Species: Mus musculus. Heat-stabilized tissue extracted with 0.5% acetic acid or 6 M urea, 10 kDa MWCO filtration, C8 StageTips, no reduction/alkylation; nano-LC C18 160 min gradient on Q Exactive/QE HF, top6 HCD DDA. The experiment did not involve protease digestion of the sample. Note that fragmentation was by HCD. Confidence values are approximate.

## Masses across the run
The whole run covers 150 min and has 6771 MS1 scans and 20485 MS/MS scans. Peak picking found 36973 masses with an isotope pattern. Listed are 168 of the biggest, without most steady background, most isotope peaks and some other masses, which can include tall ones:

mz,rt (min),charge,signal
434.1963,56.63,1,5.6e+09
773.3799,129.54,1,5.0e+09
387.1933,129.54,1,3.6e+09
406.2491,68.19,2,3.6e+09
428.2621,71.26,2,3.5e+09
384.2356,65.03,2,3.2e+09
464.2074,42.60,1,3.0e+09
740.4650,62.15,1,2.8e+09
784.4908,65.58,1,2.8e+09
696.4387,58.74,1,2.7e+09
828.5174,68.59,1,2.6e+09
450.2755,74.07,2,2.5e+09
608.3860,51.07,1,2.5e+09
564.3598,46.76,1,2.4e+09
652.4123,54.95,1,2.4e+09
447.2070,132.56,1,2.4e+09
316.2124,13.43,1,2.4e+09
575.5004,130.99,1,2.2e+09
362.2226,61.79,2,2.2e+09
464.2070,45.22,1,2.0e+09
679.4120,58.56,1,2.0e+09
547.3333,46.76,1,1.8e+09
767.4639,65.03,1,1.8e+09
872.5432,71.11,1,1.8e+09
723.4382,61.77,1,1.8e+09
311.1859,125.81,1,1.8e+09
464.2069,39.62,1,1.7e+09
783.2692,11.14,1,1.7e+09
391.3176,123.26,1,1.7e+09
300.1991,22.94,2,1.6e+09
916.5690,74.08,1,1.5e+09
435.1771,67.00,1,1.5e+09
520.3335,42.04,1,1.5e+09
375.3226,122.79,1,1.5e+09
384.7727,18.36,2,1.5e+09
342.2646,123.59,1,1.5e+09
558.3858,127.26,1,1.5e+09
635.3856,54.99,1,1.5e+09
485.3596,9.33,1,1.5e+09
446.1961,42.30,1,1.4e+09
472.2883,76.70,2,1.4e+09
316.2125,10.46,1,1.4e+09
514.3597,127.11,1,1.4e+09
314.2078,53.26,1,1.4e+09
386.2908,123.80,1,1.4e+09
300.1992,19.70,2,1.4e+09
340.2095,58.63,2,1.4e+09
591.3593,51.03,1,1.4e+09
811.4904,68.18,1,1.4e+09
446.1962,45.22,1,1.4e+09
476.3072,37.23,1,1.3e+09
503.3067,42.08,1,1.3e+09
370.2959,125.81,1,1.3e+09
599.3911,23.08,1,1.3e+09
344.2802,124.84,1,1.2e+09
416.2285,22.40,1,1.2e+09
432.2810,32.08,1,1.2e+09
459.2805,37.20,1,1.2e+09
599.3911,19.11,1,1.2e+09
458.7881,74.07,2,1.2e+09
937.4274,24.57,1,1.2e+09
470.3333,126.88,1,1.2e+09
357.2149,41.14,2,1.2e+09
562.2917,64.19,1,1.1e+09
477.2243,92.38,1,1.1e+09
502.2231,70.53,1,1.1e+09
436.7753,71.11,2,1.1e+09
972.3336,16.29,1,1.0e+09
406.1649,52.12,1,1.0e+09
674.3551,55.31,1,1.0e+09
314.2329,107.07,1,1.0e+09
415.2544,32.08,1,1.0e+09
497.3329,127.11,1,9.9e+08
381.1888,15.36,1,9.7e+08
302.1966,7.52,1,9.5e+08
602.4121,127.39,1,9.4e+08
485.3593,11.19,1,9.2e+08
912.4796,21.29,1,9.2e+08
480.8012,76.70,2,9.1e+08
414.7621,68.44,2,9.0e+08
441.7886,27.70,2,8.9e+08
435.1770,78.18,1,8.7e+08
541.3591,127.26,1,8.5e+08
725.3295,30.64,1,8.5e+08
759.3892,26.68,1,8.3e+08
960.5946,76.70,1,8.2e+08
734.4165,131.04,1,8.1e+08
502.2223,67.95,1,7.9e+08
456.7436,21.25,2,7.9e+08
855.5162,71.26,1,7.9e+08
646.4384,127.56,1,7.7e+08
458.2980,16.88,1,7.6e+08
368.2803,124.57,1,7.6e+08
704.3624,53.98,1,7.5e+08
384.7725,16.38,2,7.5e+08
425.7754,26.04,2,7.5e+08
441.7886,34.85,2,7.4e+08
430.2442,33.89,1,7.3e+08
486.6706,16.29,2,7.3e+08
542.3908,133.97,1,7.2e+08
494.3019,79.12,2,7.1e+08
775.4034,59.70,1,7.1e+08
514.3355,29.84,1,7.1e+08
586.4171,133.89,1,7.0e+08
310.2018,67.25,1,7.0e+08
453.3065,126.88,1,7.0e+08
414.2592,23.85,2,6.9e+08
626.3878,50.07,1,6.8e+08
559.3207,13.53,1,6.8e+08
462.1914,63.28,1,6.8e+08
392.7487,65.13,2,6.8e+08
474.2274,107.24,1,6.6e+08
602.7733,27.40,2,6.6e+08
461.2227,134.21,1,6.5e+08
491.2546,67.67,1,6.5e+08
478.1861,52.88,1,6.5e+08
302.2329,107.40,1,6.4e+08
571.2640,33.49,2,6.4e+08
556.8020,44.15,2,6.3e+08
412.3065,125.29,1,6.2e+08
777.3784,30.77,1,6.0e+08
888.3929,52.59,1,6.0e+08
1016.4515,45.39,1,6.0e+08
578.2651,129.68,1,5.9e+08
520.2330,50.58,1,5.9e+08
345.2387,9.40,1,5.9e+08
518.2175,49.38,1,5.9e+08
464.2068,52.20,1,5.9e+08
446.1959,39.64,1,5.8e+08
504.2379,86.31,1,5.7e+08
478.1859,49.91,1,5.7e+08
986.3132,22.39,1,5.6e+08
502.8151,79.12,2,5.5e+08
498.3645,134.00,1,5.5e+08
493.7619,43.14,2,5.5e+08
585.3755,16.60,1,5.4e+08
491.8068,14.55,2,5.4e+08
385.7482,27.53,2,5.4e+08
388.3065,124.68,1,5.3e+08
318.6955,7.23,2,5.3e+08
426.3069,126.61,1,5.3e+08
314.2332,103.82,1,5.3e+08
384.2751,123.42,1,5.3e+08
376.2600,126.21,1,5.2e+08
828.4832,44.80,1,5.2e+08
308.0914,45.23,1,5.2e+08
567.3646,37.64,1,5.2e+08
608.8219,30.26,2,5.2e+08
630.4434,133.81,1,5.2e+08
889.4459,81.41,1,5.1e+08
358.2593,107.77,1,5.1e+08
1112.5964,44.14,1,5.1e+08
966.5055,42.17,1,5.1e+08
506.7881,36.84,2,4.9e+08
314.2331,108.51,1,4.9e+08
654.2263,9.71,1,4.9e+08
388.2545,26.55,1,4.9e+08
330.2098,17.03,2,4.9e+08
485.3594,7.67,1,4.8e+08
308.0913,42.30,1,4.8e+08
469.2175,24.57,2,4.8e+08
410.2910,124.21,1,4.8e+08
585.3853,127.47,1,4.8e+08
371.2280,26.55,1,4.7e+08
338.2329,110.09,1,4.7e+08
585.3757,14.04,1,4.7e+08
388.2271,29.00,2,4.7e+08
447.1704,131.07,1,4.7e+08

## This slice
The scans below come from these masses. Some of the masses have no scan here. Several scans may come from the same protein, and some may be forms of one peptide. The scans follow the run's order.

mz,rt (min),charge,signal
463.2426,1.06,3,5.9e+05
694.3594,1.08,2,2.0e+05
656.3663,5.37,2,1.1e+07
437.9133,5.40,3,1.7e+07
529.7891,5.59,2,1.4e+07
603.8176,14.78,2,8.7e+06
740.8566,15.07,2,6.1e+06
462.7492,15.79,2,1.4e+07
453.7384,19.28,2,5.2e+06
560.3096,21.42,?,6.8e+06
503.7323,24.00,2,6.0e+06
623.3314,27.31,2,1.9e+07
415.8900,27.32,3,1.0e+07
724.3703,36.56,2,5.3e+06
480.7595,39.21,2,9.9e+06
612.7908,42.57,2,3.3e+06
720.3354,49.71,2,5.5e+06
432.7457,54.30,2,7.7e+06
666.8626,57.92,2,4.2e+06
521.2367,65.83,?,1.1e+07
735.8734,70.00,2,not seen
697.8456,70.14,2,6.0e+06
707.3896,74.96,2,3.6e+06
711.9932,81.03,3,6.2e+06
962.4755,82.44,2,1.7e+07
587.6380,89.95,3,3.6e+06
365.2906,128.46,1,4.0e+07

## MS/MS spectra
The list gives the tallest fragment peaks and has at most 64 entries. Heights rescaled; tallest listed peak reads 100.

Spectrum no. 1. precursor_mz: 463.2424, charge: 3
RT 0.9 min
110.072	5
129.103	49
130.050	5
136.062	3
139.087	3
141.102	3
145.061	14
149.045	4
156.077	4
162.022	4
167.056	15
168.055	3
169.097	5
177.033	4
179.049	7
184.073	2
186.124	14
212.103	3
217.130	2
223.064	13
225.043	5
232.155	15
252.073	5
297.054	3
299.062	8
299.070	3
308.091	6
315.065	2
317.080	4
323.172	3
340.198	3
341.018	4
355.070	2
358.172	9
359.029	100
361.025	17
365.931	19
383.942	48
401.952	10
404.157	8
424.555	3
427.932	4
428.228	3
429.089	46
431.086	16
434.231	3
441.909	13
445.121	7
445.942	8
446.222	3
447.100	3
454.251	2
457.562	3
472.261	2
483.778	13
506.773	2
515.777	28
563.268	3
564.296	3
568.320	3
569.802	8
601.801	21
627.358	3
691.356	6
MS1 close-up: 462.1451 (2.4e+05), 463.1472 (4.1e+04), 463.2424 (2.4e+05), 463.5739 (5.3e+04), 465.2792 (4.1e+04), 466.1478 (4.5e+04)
Putative peptide: GKGDPNKPRGKM[+15.9949]S (confidence 90%)
Assignments: [(169.097, "b2-NH3"), (186.124, "b2"), (358.172, "b4"), (441.909, "parent-CH4SO 3+"), (457.562, "parent-NH3 3+"), (483.778, "y9-CH4SO 2+"), (506.773, "y9-H2O 2+"), (515.777, "y9 2+"), (568.320, "b11 2+"), (569.802, "y11-CH4SO 2+"), (601.801, "y11 2+"), (627.358, "y6-CH4SO"), (691.356, "y6")]

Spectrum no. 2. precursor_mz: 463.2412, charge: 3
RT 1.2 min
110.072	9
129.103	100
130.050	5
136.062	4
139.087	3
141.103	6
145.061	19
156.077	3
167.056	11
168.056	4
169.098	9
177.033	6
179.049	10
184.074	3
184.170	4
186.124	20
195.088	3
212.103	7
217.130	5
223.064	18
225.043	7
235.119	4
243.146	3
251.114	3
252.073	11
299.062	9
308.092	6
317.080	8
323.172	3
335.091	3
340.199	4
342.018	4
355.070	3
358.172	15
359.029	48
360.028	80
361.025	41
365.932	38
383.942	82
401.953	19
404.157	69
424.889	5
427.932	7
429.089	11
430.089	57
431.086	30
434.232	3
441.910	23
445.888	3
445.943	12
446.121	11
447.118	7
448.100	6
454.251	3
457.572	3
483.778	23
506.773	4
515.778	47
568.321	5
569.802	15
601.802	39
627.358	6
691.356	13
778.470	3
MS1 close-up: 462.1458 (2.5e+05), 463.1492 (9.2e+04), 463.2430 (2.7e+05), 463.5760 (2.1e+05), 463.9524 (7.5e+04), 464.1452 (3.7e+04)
Same precursor as scan 1 and at about the same time. Shared peaks include scan 1's b2, b4, b11 2+, y6, y9 2+ and y11 2+.
Putative peptide: GKGDPNKPRGKM[+15.9949]S (confidence 90%)
Assignments: [(169.098, "b2-NH3"), (186.124, "b2"), (243.146, "b3"), (358.172, "b4"), (441.910, "parent-CH4SO 3+"), (483.778, "y9-CH4SO 2+"), (506.773, "y9-H2O 2+"), (515.778, "y9 2+"), (568.321, "b11 2+"), (569.802, "y11-CH4SO 2+"), (601.802, "y11 2+"), (627.358, "y6-CH4SO"), (691.356, "y6")]

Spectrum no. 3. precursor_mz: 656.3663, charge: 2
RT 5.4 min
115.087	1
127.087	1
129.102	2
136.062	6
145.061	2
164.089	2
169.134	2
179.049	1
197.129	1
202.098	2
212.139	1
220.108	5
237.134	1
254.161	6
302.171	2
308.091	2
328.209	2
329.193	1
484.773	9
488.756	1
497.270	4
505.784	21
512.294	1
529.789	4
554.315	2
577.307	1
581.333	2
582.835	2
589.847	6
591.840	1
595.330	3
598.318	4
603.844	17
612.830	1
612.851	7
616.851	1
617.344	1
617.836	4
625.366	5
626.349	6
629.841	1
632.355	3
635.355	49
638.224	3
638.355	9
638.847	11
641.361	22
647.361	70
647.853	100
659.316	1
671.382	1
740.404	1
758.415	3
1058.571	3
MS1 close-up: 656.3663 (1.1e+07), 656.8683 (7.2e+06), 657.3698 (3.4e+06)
Putative peptide: PRGSRSAAARPVS (confidence 90%)
Assignments: [(145.061, "GS internal"), (169.134, "PV-CO internal"), (197.129, "PV internal"), (237.134, "b2-NH3"), (254.161, "b2"), (302.171, "y3"), (497.270, "b10-NH3 2+"), (505.784, "b10 2+"), (529.789, "y11 2+"), (554.315, "b5"), (595.330, "b12-NH3 2+"), (603.844, "b12 2+"), (647.361, "parent-H2O 2+"), (647.853, "parent-NH3 2+"), (671.382, "y7"), (740.404, "y8-H2O"), (758.415, "y8"), (1058.571, "y11")]

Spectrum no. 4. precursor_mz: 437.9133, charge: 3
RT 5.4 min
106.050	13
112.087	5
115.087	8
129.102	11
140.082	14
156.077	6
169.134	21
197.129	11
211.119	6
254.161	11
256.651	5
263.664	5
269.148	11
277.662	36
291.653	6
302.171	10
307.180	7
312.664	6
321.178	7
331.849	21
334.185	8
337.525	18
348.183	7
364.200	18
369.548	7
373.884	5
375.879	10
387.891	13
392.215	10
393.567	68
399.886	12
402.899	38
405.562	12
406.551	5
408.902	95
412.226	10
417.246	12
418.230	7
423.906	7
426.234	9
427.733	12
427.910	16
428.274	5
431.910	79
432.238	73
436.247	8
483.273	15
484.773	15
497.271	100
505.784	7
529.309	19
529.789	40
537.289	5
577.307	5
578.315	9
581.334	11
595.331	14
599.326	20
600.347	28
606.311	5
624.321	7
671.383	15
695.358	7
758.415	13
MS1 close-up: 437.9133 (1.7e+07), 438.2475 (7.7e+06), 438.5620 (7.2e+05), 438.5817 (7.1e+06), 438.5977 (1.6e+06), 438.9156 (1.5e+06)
The same neutral mass as scan 3, in a different charge state and at about the same time. Recurring here: that scan's b2, b10 2+, y3, y7, y8 and y11 2+.
Putative peptide: PRGSRSAAARPVS (confidence 99%)
Assignments: [(106.050, "y1"), (112.087, "imm R-NH3"), (169.134, "PV-CO internal"), (197.129, "PV internal"), (254.161, "b2"), (269.148, "b5-NH3 2+"), (277.662, "b5 2+"), (302.171, "y3"), (312.664, "b6-NH3 2+"), (321.178, "b6 2+"), (348.183, "b7-NH3 2+"), (392.215, "b8 2+"), (405.562, "y12 3+"), (427.733, "b9 2+"), (431.910, "parent-H2O 3+"), (432.238, "parent-NH3 3+"), (497.271, "b10-NH3 2+"), (505.784, "b10 2+"), (529.309, "y5"), (529.789, "y11 2+"), (537.289, "b5-NH3"), (595.331, "b12-NH3 2+"), (599.326, "y12-NH3 2+"), (600.347, "y6"), (624.321, "b6-NH3"), (671.383, "y7"), (695.358, "b7-NH3"), (758.415, "y8")]

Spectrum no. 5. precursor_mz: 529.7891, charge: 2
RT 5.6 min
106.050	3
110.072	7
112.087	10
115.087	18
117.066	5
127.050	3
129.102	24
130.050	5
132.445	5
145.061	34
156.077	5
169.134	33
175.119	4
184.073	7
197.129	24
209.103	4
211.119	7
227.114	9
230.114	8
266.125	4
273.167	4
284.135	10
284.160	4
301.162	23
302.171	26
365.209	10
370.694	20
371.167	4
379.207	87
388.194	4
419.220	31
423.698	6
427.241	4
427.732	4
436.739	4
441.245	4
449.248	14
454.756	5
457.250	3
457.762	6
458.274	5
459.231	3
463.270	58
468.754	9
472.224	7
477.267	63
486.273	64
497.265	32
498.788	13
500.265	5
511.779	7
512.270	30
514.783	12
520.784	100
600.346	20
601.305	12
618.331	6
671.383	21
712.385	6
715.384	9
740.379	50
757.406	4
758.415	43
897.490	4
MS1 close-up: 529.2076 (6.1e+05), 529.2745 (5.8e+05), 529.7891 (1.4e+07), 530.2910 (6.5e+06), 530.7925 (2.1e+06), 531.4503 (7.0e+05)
Against scan 3, the neutral mass is about 253.15 Da lighter. The peaks in common include scan 3's y3, y7 and y8. Moved by the same mass, divided by the ion's charge: scan 3's b5 to 301.162 (b3 here), b10 2+ to 379.207 (b8 2+ here), b12 2+ to 477.267 (b10 2+ here).
Putative peptide: GSRSAAARPVS (confidence 99%)
Assignments: [(106.050, "y1"), (112.087, "imm R-NH3"), (117.066, "a2"), (127.050, "b2-H2O"), (145.061, "b2"), (169.134, "PV-CO internal"), (197.129, "PV internal"), (230.114, "SAA internal"), (273.167, "a3"), (284.135, "b3-NH3"), (284.160, "y3-H2O"), (301.162, "b3"), (302.171, "y3"), (370.694, "b8-NH3 2+"), (371.167, "b4-NH3"), (379.207, "b8 2+"), (388.194, "b4"), (419.220, "b9-NH3 2+"), (427.732, "b9 2+"), (441.245, "y4-NH3"), (449.248, "y9-NH3 2+"), (457.762, "y9 2+"), (458.274, "y4"), (459.231, "b5"), (468.754, "b10-NH3 2+"), (477.267, "b10 2+"), (520.784, "parent-H2O 2+"), (600.346, "y6"), (601.305, "b7"), (671.383, "y7"), (740.379, "b8-NH3"), (757.406, "b8"), (758.415, "y8"), (897.490, "y9-NH3")]

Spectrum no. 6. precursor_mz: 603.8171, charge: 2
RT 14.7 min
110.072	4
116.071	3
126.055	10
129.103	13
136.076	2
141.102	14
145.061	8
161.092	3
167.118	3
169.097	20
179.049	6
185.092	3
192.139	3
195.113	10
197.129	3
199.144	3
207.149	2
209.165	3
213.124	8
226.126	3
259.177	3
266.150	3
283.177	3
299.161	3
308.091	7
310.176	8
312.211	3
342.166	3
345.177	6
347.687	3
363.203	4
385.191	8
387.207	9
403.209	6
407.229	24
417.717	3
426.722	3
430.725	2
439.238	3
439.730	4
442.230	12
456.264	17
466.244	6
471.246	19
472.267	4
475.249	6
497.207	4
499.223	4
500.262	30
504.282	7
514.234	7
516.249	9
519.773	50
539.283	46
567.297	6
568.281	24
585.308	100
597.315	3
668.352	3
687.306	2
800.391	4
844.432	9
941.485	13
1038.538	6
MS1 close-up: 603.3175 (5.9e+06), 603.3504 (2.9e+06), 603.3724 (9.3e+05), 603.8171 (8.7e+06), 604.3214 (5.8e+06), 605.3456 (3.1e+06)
Putative peptide: PAPPPAHPPPSAA (confidence 95%)
Assignments: [(110.072, "imm H"), (141.102, "a2"), (161.092, "y2"), (169.097, "b2"), (266.150, "b3"), (345.177, "y4"), (363.203, "b4"), (403.209, "PPAH internal"), (442.230, "y5"), (471.246, "y10 2+"), (500.262, "PPPAH internal"), (519.773, "y11 2+"), (539.283, "y6"), (597.315, "PPPAHP internal"), (668.352, "b7"), (844.432, "y9"), (941.485, "y10"), (1038.538, "y11")]

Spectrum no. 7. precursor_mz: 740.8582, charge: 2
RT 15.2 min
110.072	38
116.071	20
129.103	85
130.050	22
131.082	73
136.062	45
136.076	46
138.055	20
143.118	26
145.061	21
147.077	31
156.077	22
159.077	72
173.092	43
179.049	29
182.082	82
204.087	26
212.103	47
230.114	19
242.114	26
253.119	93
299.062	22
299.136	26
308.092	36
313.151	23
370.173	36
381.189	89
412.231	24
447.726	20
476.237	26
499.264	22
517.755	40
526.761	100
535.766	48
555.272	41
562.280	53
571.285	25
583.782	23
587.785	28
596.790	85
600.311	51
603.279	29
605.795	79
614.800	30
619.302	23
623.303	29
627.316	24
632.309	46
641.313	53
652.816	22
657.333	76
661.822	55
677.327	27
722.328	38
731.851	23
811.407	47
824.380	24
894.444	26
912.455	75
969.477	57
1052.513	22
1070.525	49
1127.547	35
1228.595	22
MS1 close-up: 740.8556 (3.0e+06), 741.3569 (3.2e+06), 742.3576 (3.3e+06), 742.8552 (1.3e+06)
Putative peptide: SAPRSTGPGTGTGTAY (confidence 99%)
Assignments: [(131.082, "a2"), (136.076, "imm Y"), (159.077, "b2"), (173.092, "TA internal"), (182.082, "y1"), (212.103, "GPG internal"), (230.114, "GTA internal"), (253.119, "y2"), (313.151, "TGPG internal"), (412.231, "b4"), (447.726, "b10-H2O 2+"), (476.237, "b11-H2O 2+"), (499.264, "b5"), (526.761, "b12-H2O 2+"), (535.766, "b12 2+"), (555.272, "b13-H2O 2+"), (600.311, "b6"), (605.795, "b14-H2O 2+"), (614.800, "b14 2+"), (641.313, "b15-H2O 2+"), (652.816, "y14-H2O 2+"), (657.333, "b7"), (661.822, "y14 2+"), (731.851, "parent-H2O 2+"), (811.407, "b9"), (824.380, "y9"), (894.444, "b10-H2O"), (912.455, "b10"), (969.477, "b11"), (1052.513, "b12-H2O"), (1070.525, "b12"), (1127.547, "b13"), (1228.595, "b14")]

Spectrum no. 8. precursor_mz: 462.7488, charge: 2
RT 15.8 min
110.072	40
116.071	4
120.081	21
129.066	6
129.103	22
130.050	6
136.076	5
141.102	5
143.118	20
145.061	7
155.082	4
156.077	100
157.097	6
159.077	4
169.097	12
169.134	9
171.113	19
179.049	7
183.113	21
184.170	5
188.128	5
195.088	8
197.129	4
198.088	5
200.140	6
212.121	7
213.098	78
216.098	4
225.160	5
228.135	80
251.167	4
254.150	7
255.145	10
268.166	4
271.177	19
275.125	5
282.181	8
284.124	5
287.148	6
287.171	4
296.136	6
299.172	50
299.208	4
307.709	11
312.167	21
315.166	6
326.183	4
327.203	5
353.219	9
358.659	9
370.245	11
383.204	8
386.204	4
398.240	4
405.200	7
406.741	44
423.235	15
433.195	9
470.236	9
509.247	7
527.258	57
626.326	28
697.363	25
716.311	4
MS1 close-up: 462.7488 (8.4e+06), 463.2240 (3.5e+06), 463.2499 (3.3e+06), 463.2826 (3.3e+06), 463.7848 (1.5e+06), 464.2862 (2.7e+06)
Putative peptide: AGVAVGSAVGH (confidence 99%)
Assignments: [(110.072, "imm H"), (129.066, "b2"), (129.103, "GV-CO internal"), (143.118, "VA-CO internal"), (145.061, "GS internal"), (156.077, "y1"), (157.097, "GV internal"), (171.113, "VA internal"), (195.088, "y2-H2O"), (198.088, "GSA-H2O internal"), (200.140, "a3"), (213.098, "y2"), (216.098, "GSA internal"), (228.135, "b3"), (271.177, "a4"), (299.172, "b4"), (312.167, "y3"), (315.166, "AVGS internal"), (327.203, "GVAV internal"), (370.245, "a5"), (383.204, "y4"), (398.240, "b5"), (470.236, "y5"), (509.247, "y6-H2O"), (527.258, "y6"), (626.326, "y7"), (697.363, "y8")]
Likely co-fragmented peptide: ASHHPADFTPAVH (3+, m/z 462.89): b2 159.077, y2 255.145, b3 296.136, y3 326.183, y4 423.235, b4 433.195, b7 716.311

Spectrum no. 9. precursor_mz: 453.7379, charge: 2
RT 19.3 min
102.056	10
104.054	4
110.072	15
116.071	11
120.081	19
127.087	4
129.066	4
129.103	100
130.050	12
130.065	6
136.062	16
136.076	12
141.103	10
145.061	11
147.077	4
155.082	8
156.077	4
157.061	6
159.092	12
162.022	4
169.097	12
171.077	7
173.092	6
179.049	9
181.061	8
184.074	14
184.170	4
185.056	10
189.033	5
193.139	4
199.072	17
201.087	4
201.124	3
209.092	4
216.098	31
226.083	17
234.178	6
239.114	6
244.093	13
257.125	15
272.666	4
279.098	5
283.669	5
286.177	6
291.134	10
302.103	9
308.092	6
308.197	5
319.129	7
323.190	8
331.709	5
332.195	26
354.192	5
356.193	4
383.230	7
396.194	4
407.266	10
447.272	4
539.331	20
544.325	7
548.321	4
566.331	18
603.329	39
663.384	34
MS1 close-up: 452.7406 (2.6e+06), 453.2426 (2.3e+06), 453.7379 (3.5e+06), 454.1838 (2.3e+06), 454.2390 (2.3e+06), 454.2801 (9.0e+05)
Putative peptide: NEPPLVHT (confidence 70%)
Assignments: [(102.056, "y1-H2O"), (110.072, "imm H"), (216.098, "a2"), (226.083, "b2-H2O"), (239.114, "y2-H2O"), (244.093, "b2"), (257.125, "y2"), (283.669, "y5 2+"), (308.197, "PPL internal"), (323.190, "y6-H2O 2+"), (332.195, "y6 2+"), (356.193, "y3"), (407.266, "PPLV internal"), (447.272, "PLVH internal"), (544.325, "PPLVH internal"), (548.321, "y5-H2O"), (566.331, "y5"), (663.384, "y6")]

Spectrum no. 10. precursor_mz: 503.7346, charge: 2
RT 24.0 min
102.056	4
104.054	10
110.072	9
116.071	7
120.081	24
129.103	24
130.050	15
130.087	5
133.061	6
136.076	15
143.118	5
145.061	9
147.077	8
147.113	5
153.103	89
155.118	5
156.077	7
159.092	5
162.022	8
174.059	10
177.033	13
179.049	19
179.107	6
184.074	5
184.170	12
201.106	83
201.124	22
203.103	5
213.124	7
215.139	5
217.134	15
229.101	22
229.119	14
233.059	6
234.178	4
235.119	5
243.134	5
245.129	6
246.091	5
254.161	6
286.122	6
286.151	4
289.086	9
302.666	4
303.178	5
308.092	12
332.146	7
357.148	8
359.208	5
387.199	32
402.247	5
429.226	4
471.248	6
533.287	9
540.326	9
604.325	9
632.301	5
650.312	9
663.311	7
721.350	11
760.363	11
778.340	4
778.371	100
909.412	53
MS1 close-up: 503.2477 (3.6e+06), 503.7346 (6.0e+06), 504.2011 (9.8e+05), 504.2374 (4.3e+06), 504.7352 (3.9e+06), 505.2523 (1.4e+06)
Putative peptide: PMGGMMVRQ (confidence 99%)
Assignments: [(104.054, "imm M"), (130.050, "y1-NH3"), (147.077, "y1"), (201.106, "a2"), (229.101, "b2"), (246.091, "MGG internal"), (286.122, "b3"), (286.151, "y2-NH3"), (303.178, "y2"), (402.247, "y3"), (533.287, "y4"), (721.350, "y6"), (778.371, "y7"), (909.412, "y8")]

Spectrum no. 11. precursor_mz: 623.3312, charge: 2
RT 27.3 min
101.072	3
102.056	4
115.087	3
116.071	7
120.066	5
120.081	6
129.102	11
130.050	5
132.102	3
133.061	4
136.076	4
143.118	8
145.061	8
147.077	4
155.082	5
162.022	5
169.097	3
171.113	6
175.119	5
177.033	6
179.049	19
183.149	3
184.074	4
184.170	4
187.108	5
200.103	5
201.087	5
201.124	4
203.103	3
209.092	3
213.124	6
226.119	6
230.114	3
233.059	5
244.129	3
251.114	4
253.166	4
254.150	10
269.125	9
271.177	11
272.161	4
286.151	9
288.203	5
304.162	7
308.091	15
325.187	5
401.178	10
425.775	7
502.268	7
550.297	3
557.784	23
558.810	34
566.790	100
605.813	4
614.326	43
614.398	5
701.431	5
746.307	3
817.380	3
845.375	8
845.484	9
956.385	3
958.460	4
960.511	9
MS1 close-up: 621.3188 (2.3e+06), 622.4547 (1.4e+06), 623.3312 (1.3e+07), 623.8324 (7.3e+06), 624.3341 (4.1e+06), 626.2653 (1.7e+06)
Putative peptide: ERDGSSGGVIRL (confidence 99%)
Assignments: [(102.056, "a1"), (132.102, "y1"), (269.125, "b2-NH3"), (271.177, "y2-NH3"), (286.151, "b2"), (288.203, "y2"), (401.178, "b3"), (550.297, "y11-NH3 2+"), (557.784, "b11 2+"), (558.810, "y11 2+"), (614.326, "parent-H2O 2+"), (614.398, "y6"), (701.431, "y7"), (746.307, "b8"), (817.380, "a9"), (845.375, "b9"), (845.484, "y9"), (958.460, "b10"), (960.511, "y10")]

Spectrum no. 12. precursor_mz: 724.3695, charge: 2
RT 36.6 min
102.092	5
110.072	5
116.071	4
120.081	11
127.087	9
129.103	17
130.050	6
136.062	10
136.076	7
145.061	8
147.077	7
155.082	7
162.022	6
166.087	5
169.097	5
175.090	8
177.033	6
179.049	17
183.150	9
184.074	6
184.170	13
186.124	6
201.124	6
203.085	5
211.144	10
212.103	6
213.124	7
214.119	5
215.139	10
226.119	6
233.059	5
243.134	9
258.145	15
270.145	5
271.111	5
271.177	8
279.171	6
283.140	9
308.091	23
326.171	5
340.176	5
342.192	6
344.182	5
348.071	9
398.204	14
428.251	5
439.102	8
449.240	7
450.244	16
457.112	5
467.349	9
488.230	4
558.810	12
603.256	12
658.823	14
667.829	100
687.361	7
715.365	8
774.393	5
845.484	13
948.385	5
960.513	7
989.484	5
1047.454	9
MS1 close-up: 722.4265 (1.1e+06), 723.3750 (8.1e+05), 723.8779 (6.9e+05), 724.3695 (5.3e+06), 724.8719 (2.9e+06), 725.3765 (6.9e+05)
Against scan 11, this peptide measures about 202.08 Da heavier. Recurring here: scan 11's y9, y10 and y11 2+. Moved by the same mass, divided by the ion's charge: that scan's b2 to 488.230 (b4 here), b3 to 603.256 (b5 here), b8 to 948.385 (b10 here), b9 to 1047.454 (b11 here), b11 2+ to 658.823 (b13 2+ here).
Putative peptide: AMERDGSSGGVIRL (confidence 99%)
Assignments: [(175.090, "a2"), (203.085, "b2"), (271.177, "y2-NH3"), (488.230, "b4"), (558.810, "y11 2+"), (603.256, "b5"), (658.823, "b13 2+"), (715.365, "parent-H2O 2+"), (845.484, "y9"), (948.385, "b10"), (960.513, "y10"), (1047.454, "b11")]

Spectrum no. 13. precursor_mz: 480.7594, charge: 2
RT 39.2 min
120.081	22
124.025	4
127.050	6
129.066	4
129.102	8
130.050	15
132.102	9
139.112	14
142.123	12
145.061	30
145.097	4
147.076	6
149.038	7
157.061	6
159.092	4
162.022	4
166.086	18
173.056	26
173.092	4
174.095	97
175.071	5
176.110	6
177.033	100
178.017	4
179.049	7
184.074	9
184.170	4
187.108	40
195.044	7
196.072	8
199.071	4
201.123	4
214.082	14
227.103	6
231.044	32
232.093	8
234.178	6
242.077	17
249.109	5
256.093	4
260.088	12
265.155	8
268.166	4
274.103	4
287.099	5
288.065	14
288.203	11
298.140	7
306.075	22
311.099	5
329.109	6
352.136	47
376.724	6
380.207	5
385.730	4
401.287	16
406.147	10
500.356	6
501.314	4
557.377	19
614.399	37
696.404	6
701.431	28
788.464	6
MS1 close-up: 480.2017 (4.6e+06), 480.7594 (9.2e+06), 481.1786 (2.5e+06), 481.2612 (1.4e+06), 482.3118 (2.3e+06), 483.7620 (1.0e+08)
Relative to scan 11, the neutral mass is about 285.14 Da lighter. Recurring here: that scan's y1, y2, y6 and y7.
Putative peptide: DGSSGGVIRL (confidence 99%)
Assignments: [(132.102, "y1"), (145.061, "a2"), (173.056, "b2"), (232.093, "a3"), (242.077, "b3-H2O"), (260.088, "b3"), (288.203, "y2"), (329.109, "b4-H2O"), (385.730, "y8-H2O 2+"), (401.287, "y3"), (500.356, "y4"), (557.377, "y5"), (614.399, "y6"), (701.431, "y7"), (788.464, "y8")]

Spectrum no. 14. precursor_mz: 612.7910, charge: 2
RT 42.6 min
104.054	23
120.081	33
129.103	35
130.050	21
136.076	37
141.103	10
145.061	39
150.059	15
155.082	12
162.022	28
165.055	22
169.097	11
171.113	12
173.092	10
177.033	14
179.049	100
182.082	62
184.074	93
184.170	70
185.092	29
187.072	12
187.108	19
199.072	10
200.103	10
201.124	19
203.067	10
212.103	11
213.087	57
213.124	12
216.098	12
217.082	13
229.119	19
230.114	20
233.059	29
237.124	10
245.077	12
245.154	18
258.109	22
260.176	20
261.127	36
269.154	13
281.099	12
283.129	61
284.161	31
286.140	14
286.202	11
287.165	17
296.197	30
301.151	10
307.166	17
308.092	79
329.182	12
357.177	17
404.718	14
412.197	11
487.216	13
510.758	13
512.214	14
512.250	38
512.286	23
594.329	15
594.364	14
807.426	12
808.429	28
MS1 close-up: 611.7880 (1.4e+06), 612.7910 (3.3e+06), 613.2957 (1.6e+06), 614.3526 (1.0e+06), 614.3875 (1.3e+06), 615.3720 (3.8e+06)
Putative peptide: ADTQAVADAVTY (confidence 90%)
Assignments: [(136.076, "imm Y"), (182.082, "y1"), (187.072, "b2"), (283.129, "y2"), (487.216, "b5")]

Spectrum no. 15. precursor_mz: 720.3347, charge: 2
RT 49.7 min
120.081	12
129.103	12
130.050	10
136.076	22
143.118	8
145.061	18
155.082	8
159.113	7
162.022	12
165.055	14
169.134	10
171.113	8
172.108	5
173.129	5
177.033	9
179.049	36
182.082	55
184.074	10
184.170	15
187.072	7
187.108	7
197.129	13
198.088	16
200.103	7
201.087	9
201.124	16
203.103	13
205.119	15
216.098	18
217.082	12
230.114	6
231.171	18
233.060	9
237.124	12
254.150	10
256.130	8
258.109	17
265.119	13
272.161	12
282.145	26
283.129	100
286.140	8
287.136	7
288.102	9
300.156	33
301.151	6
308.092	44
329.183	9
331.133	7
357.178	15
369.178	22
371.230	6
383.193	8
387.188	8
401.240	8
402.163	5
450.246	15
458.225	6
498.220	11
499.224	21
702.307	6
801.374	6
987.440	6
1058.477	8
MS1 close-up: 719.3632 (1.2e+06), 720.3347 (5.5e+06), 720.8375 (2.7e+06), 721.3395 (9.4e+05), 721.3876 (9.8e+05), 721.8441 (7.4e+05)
Against scan 14, the neutral mass is about 215.09 Da heavier. Shared peaks include that scan's y1 and y2. Shifted by that mass: that scan's b2 to 402.163 (b5 here), b5 to 702.307 (b8 here).
Putative peptide: GSAADTQAVADAVTY (confidence 99%)
Assignments: [(136.076, "imm Y"), (145.061, "b2"), (182.082, "y1"), (198.088, "b3-H2O"), (216.098, "b3"), (230.114, "SAA internal"), (254.150, "AVT-H2O internal"), (258.109, "AAD internal"), (265.119, "y2-H2O"), (272.161, "AVT internal"), (283.129, "y2"), (286.140, "VAD internal"), (287.136, "b4"), (301.151, "TQA internal"), (357.178, "AVAD internal"), (387.188, "DAVT internal"), (402.163, "b5"), (702.307, "b8"), (801.374, "b9"), (987.440, "b11"), (1058.477, "b12")]

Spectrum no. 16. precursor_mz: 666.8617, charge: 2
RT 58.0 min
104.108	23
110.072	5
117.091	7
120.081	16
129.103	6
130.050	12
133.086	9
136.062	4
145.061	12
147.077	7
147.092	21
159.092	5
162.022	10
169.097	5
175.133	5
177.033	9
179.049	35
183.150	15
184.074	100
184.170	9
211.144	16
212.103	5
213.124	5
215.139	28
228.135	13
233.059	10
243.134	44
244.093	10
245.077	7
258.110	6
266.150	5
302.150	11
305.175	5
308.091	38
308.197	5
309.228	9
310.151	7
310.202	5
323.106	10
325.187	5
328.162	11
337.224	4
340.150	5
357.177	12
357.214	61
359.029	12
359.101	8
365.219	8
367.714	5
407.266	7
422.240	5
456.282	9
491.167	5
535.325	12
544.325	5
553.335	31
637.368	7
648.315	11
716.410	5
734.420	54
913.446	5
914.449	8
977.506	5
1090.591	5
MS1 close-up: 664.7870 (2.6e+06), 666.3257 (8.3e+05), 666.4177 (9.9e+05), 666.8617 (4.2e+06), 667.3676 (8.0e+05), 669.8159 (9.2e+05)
Putative peptide: IELNEPPLVHTA (confidence 90%)
Assignments: [(110.072, "imm H"), (215.139, "a2"), (243.134, "b2"), (308.197, "PPL internal"), (310.151, "y3-H2O"), (328.162, "y3"), (357.177, "ELN internal"), (367.714, "y7 2+"), (407.266, "PPLV internal"), (544.325, "PPLVH internal"), (637.368, "y6"), (716.410, "y7-H2O"), (734.420, "y7"), (977.506, "y9"), (1090.591, "y10")]

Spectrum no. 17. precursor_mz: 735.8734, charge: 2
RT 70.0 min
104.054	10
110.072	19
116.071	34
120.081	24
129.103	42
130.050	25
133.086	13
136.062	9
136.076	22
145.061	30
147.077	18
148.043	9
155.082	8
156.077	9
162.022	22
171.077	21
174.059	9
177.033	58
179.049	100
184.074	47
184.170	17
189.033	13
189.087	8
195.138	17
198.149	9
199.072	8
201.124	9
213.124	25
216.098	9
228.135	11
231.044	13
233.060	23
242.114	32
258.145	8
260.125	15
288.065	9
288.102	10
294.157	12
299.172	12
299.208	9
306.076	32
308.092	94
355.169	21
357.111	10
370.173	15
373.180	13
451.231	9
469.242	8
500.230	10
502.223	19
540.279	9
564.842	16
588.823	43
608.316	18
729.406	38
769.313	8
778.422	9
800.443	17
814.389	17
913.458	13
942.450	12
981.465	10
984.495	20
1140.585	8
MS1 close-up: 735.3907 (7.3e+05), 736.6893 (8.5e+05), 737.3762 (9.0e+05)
Putative peptide: STAAGVAVGSAVGHVMG (confidence 90%)
Assignments: [(104.054, "imm M"), (110.072, "imm H"), (171.077, "b2-H2O"), (189.087, "b2"), (242.114, "b3-H2O"), (260.125, "b3"), (370.173, "b5-H2O"), (469.242, "b6-H2O"), (500.230, "y5"), (540.279, "b7-H2O"), (814.389, "y9"), (913.458, "y10"), (984.495, "y11"), (1140.585, "y13")]

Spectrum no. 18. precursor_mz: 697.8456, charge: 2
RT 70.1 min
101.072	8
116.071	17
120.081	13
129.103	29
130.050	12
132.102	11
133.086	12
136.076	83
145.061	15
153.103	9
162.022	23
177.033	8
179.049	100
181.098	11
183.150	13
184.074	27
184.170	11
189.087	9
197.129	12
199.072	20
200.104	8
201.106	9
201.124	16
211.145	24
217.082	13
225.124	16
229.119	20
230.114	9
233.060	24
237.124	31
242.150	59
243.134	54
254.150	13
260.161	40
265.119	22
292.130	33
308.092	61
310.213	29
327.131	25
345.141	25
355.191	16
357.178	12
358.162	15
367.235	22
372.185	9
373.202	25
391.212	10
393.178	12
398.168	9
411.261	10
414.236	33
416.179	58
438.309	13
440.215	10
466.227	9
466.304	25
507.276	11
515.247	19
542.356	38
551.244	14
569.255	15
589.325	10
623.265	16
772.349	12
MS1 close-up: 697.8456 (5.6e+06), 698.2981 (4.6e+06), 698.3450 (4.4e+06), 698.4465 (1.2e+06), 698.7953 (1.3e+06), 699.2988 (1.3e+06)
Putative peptide: DTQAVADAVTYQL (confidence 99%)
Assignments: [(101.072, "imm Q"), (132.102, "y1"), (136.076, "imm Y"), (189.087, "a2"), (199.072, "b2-H2O"), (217.082, "b2"), (242.150, "y2-H2O"), (243.134, "y2-NH3"), (260.161, "y2"), (327.131, "b3-H2O"), (345.141, "b3"), (357.178, "AVAD internal"), (393.178, "TYQ internal"), (398.168, "b4-H2O"), (416.179, "b4"), (515.247, "b5"), (569.255, "b6-NH3"), (772.349, "b8")]

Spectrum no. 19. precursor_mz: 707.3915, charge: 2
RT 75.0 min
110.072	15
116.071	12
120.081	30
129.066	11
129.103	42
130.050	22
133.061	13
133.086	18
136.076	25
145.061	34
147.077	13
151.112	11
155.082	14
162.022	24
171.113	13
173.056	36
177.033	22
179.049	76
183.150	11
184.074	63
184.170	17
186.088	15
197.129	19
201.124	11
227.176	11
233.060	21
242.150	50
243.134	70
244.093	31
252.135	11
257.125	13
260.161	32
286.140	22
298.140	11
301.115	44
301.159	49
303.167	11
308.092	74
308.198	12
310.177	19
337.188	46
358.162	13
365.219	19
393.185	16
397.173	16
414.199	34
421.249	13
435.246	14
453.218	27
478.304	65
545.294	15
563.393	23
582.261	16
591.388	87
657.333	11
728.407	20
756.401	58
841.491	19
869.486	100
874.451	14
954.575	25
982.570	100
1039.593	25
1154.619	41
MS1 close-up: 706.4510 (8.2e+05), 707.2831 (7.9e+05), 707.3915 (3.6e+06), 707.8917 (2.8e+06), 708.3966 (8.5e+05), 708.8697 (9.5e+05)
Putative peptide: SGVERQVLLGDQI (confidence 99%)
Assignments: [(145.061, "b2"), (242.150, "y2-H2O"), (243.134, "y2-NH3"), (260.161, "y2"), (286.140, "GVE internal"), (301.115, "GDQ internal"), (358.162, "y3-NH3"), (414.199, "y4-H2O"), (435.246, "b8 2+"), (545.294, "y5"), (657.333, "b6"), (728.407, "a7"), (756.401, "b7"), (841.491, "a8"), (869.486, "b8"), (954.575, "a9"), (982.570, "b9"), (1039.593, "b10"), (1154.619, "b11")]

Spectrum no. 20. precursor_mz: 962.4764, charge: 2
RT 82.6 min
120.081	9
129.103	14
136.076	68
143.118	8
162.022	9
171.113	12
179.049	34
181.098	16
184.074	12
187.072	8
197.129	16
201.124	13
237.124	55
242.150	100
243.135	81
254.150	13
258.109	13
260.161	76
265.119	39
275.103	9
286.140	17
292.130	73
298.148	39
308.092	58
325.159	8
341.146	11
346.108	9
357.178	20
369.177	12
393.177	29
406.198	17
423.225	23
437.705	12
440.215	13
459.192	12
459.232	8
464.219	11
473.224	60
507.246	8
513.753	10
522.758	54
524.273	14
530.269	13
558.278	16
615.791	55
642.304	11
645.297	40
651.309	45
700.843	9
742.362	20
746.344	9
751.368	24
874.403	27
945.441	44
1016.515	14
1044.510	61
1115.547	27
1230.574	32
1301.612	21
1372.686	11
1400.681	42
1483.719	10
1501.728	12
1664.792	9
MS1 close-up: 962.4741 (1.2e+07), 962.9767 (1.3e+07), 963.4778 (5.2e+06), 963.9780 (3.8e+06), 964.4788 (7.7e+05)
Relative to scan 18, the neutral mass is about 529.26 Da heavier. Shared peaks include that scan's y2. Shifted by that mass: that scan's b2 to 746.344 (b8 here), b3 to 874.403 (b9 here), b4 to 945.441 (b10 here), b5 to 1044.510 (b11 here), b8 to 1301.612 (b14 here).
Putative peptide: RSGSAADTQAVADAVTYQL (confidence 99%)
Assignments: [(136.076, "imm Y"), (143.118, "AV-CO internal"), (171.113, "AV internal"), (187.072, "AD internal"), (201.124, "VT internal"), (237.124, "TY-CO internal"), (242.150, "y2-H2O"), (243.135, "y2-NH3"), (258.109, "AAD internal"), (260.161, "y2"), (265.119, "TY internal"), (286.140, "VAD internal"), (292.130, "YQ internal"), (357.178, "AVAD internal"), (393.177, "TYQ internal"), (406.198, "y3-NH3"), (423.225, "y3"), (437.705, "b9 2+"), (459.232, "b5"), (464.219, "b10-H2O 2+"), (473.224, "b10 2+"), (507.246, "y4-NH3"), (513.753, "b11-H2O 2+"), (522.758, "b11 2+"), (524.273, "y4"), (530.269, "b6"), (558.278, "b12 2+"), (615.791, "b13 2+"), (642.304, "b14-H2O 2+"), (645.297, "b7"), (651.309, "b14 2+"), (700.843, "b15 2+"), (742.362, "b16-H2O 2+"), (746.344, "b8"), (751.368, "b16 2+"), (874.403, "b9"), (945.441, "b10"), (1016.515, "a11"), (1044.510, "b11"), (1115.547, "b12"), (1230.574, "b13"), (1301.612, "b14"), (1372.686, "a15"), (1400.681, "b15"), (1483.719, "b16-H2O"), (1501.728, "b16"), (1664.792, "b17")]

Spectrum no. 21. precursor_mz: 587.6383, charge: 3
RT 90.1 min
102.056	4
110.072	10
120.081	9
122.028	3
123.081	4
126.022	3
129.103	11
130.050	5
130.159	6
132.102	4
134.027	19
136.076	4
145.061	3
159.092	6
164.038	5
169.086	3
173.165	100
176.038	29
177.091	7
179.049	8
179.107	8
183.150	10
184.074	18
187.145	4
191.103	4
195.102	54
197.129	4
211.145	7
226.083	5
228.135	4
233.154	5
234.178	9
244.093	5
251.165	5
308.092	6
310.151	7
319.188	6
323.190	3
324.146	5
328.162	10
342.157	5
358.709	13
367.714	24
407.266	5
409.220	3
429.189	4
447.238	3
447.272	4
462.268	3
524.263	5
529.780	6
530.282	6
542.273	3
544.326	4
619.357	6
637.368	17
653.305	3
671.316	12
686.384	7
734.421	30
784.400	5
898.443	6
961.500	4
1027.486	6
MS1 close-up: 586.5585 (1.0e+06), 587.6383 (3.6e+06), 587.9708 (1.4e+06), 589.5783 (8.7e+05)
Relative to scan 16, the neutral mass is about 428.18 Da heavier. The peaks in common include scan 16's y3, y6, y7 and y7 2+. Shifted by that mass: that scan's b2 to 671.316 (b6 here).
Putative peptide: GFHSIELNEPPLVHTA (confidence 99%)
Assignments: [(102.056, "imm E"), (110.072, "imm H"), (120.081, "imm F"), (191.103, "y2"), (310.151, "y3-H2O"), (319.188, "y6 2+"), (324.146, "b3-H2O"), (328.162, "y3"), (342.157, "b3"), (358.709, "y7-H2O 2+"), (367.714, "y7 2+"), (407.266, "PPLV internal"), (409.220, "y4-H2O"), (429.189, "b4"), (447.272, "PLVH internal"), (524.263, "b5-H2O"), (542.273, "b5"), (544.326, "PPLVH internal"), (619.357, "y6-H2O"), (637.368, "y6"), (653.305, "b6-H2O"), (671.316, "b6"), (734.421, "y7"), (784.400, "b7"), (898.443, "b8"), (1027.486, "b9")]

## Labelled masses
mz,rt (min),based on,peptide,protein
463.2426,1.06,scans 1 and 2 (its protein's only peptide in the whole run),GKGDPNKPRGKM[+15.9949]S,Hmgb2 (rests on one peptide)
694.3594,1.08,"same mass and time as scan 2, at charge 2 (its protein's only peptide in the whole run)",GKGDPNKPRGKM[+15.9949]S,Hmgb2 (rests on one peptide)
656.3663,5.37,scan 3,PRGSRSAAARPVS,Chchd10
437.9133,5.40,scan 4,PRGSRSAAARPVS,Chchd10
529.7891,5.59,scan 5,GSRSAAARPVS,Chchd10
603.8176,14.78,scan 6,PAPPPAHPPPSAA,Chchd10
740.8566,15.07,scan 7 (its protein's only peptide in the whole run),SAPRSTGPGTGTGTAY,Cldn3 (rests on one peptide)
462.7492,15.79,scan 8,AGVAVGSAVGH,Chchd10
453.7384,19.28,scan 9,NEPPLVHT (uncertain),"Psmb6, if the peptide is right"
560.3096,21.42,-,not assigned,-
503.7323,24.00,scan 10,PMGGMMVRQ,Psmb6
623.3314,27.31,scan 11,ERDGSSGGVIRL,Psmb6
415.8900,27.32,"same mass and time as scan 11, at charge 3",ERDGSSGGVIRL,Psmb6
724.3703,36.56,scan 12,AMERDGSSGGVIRL,Psmb6
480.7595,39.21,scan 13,DGSSGGVIRL,Psmb6
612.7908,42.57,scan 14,ADTQAVADAVTY,Psmb6
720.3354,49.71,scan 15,GSAADTQAVADAVTY,Psmb6
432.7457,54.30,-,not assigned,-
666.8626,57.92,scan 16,IELNEPPLVHTA,Psmb6
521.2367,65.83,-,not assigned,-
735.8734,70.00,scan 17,STAAGVAVGSAVGHVMG,Chchd10
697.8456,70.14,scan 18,DTQAVADAVTYQL,Psmb6
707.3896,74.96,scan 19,SGVERQVLLGDQI,Psmb6
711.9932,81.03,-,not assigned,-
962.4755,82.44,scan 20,RSGSAADTQAVADAVTYQL,Psmb6
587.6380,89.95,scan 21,GFHSIELNEPPLVHTA,Psmb6
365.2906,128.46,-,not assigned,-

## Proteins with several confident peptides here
- Scans 3, 4, 5, 6, 8 and 17: 5 peptides of Coiled-coil-helix-coiled-coil-helix domain containing 10 (Chchd10, Q7TNL9). These scans cover residues 2-14, 16-28 and 46-62 of its 138 residues.
- Scans 10, 11, 12, 13, 14, 15, 16, 18, 19, 20 and 21: 11 peptides of Proteasome subunit beta type-6 (Psmb6, Q60692). These scans cover residues 78-112, 148-156, 196-209 and 215-227 of its 238 residues. Scan 9 may belong here too.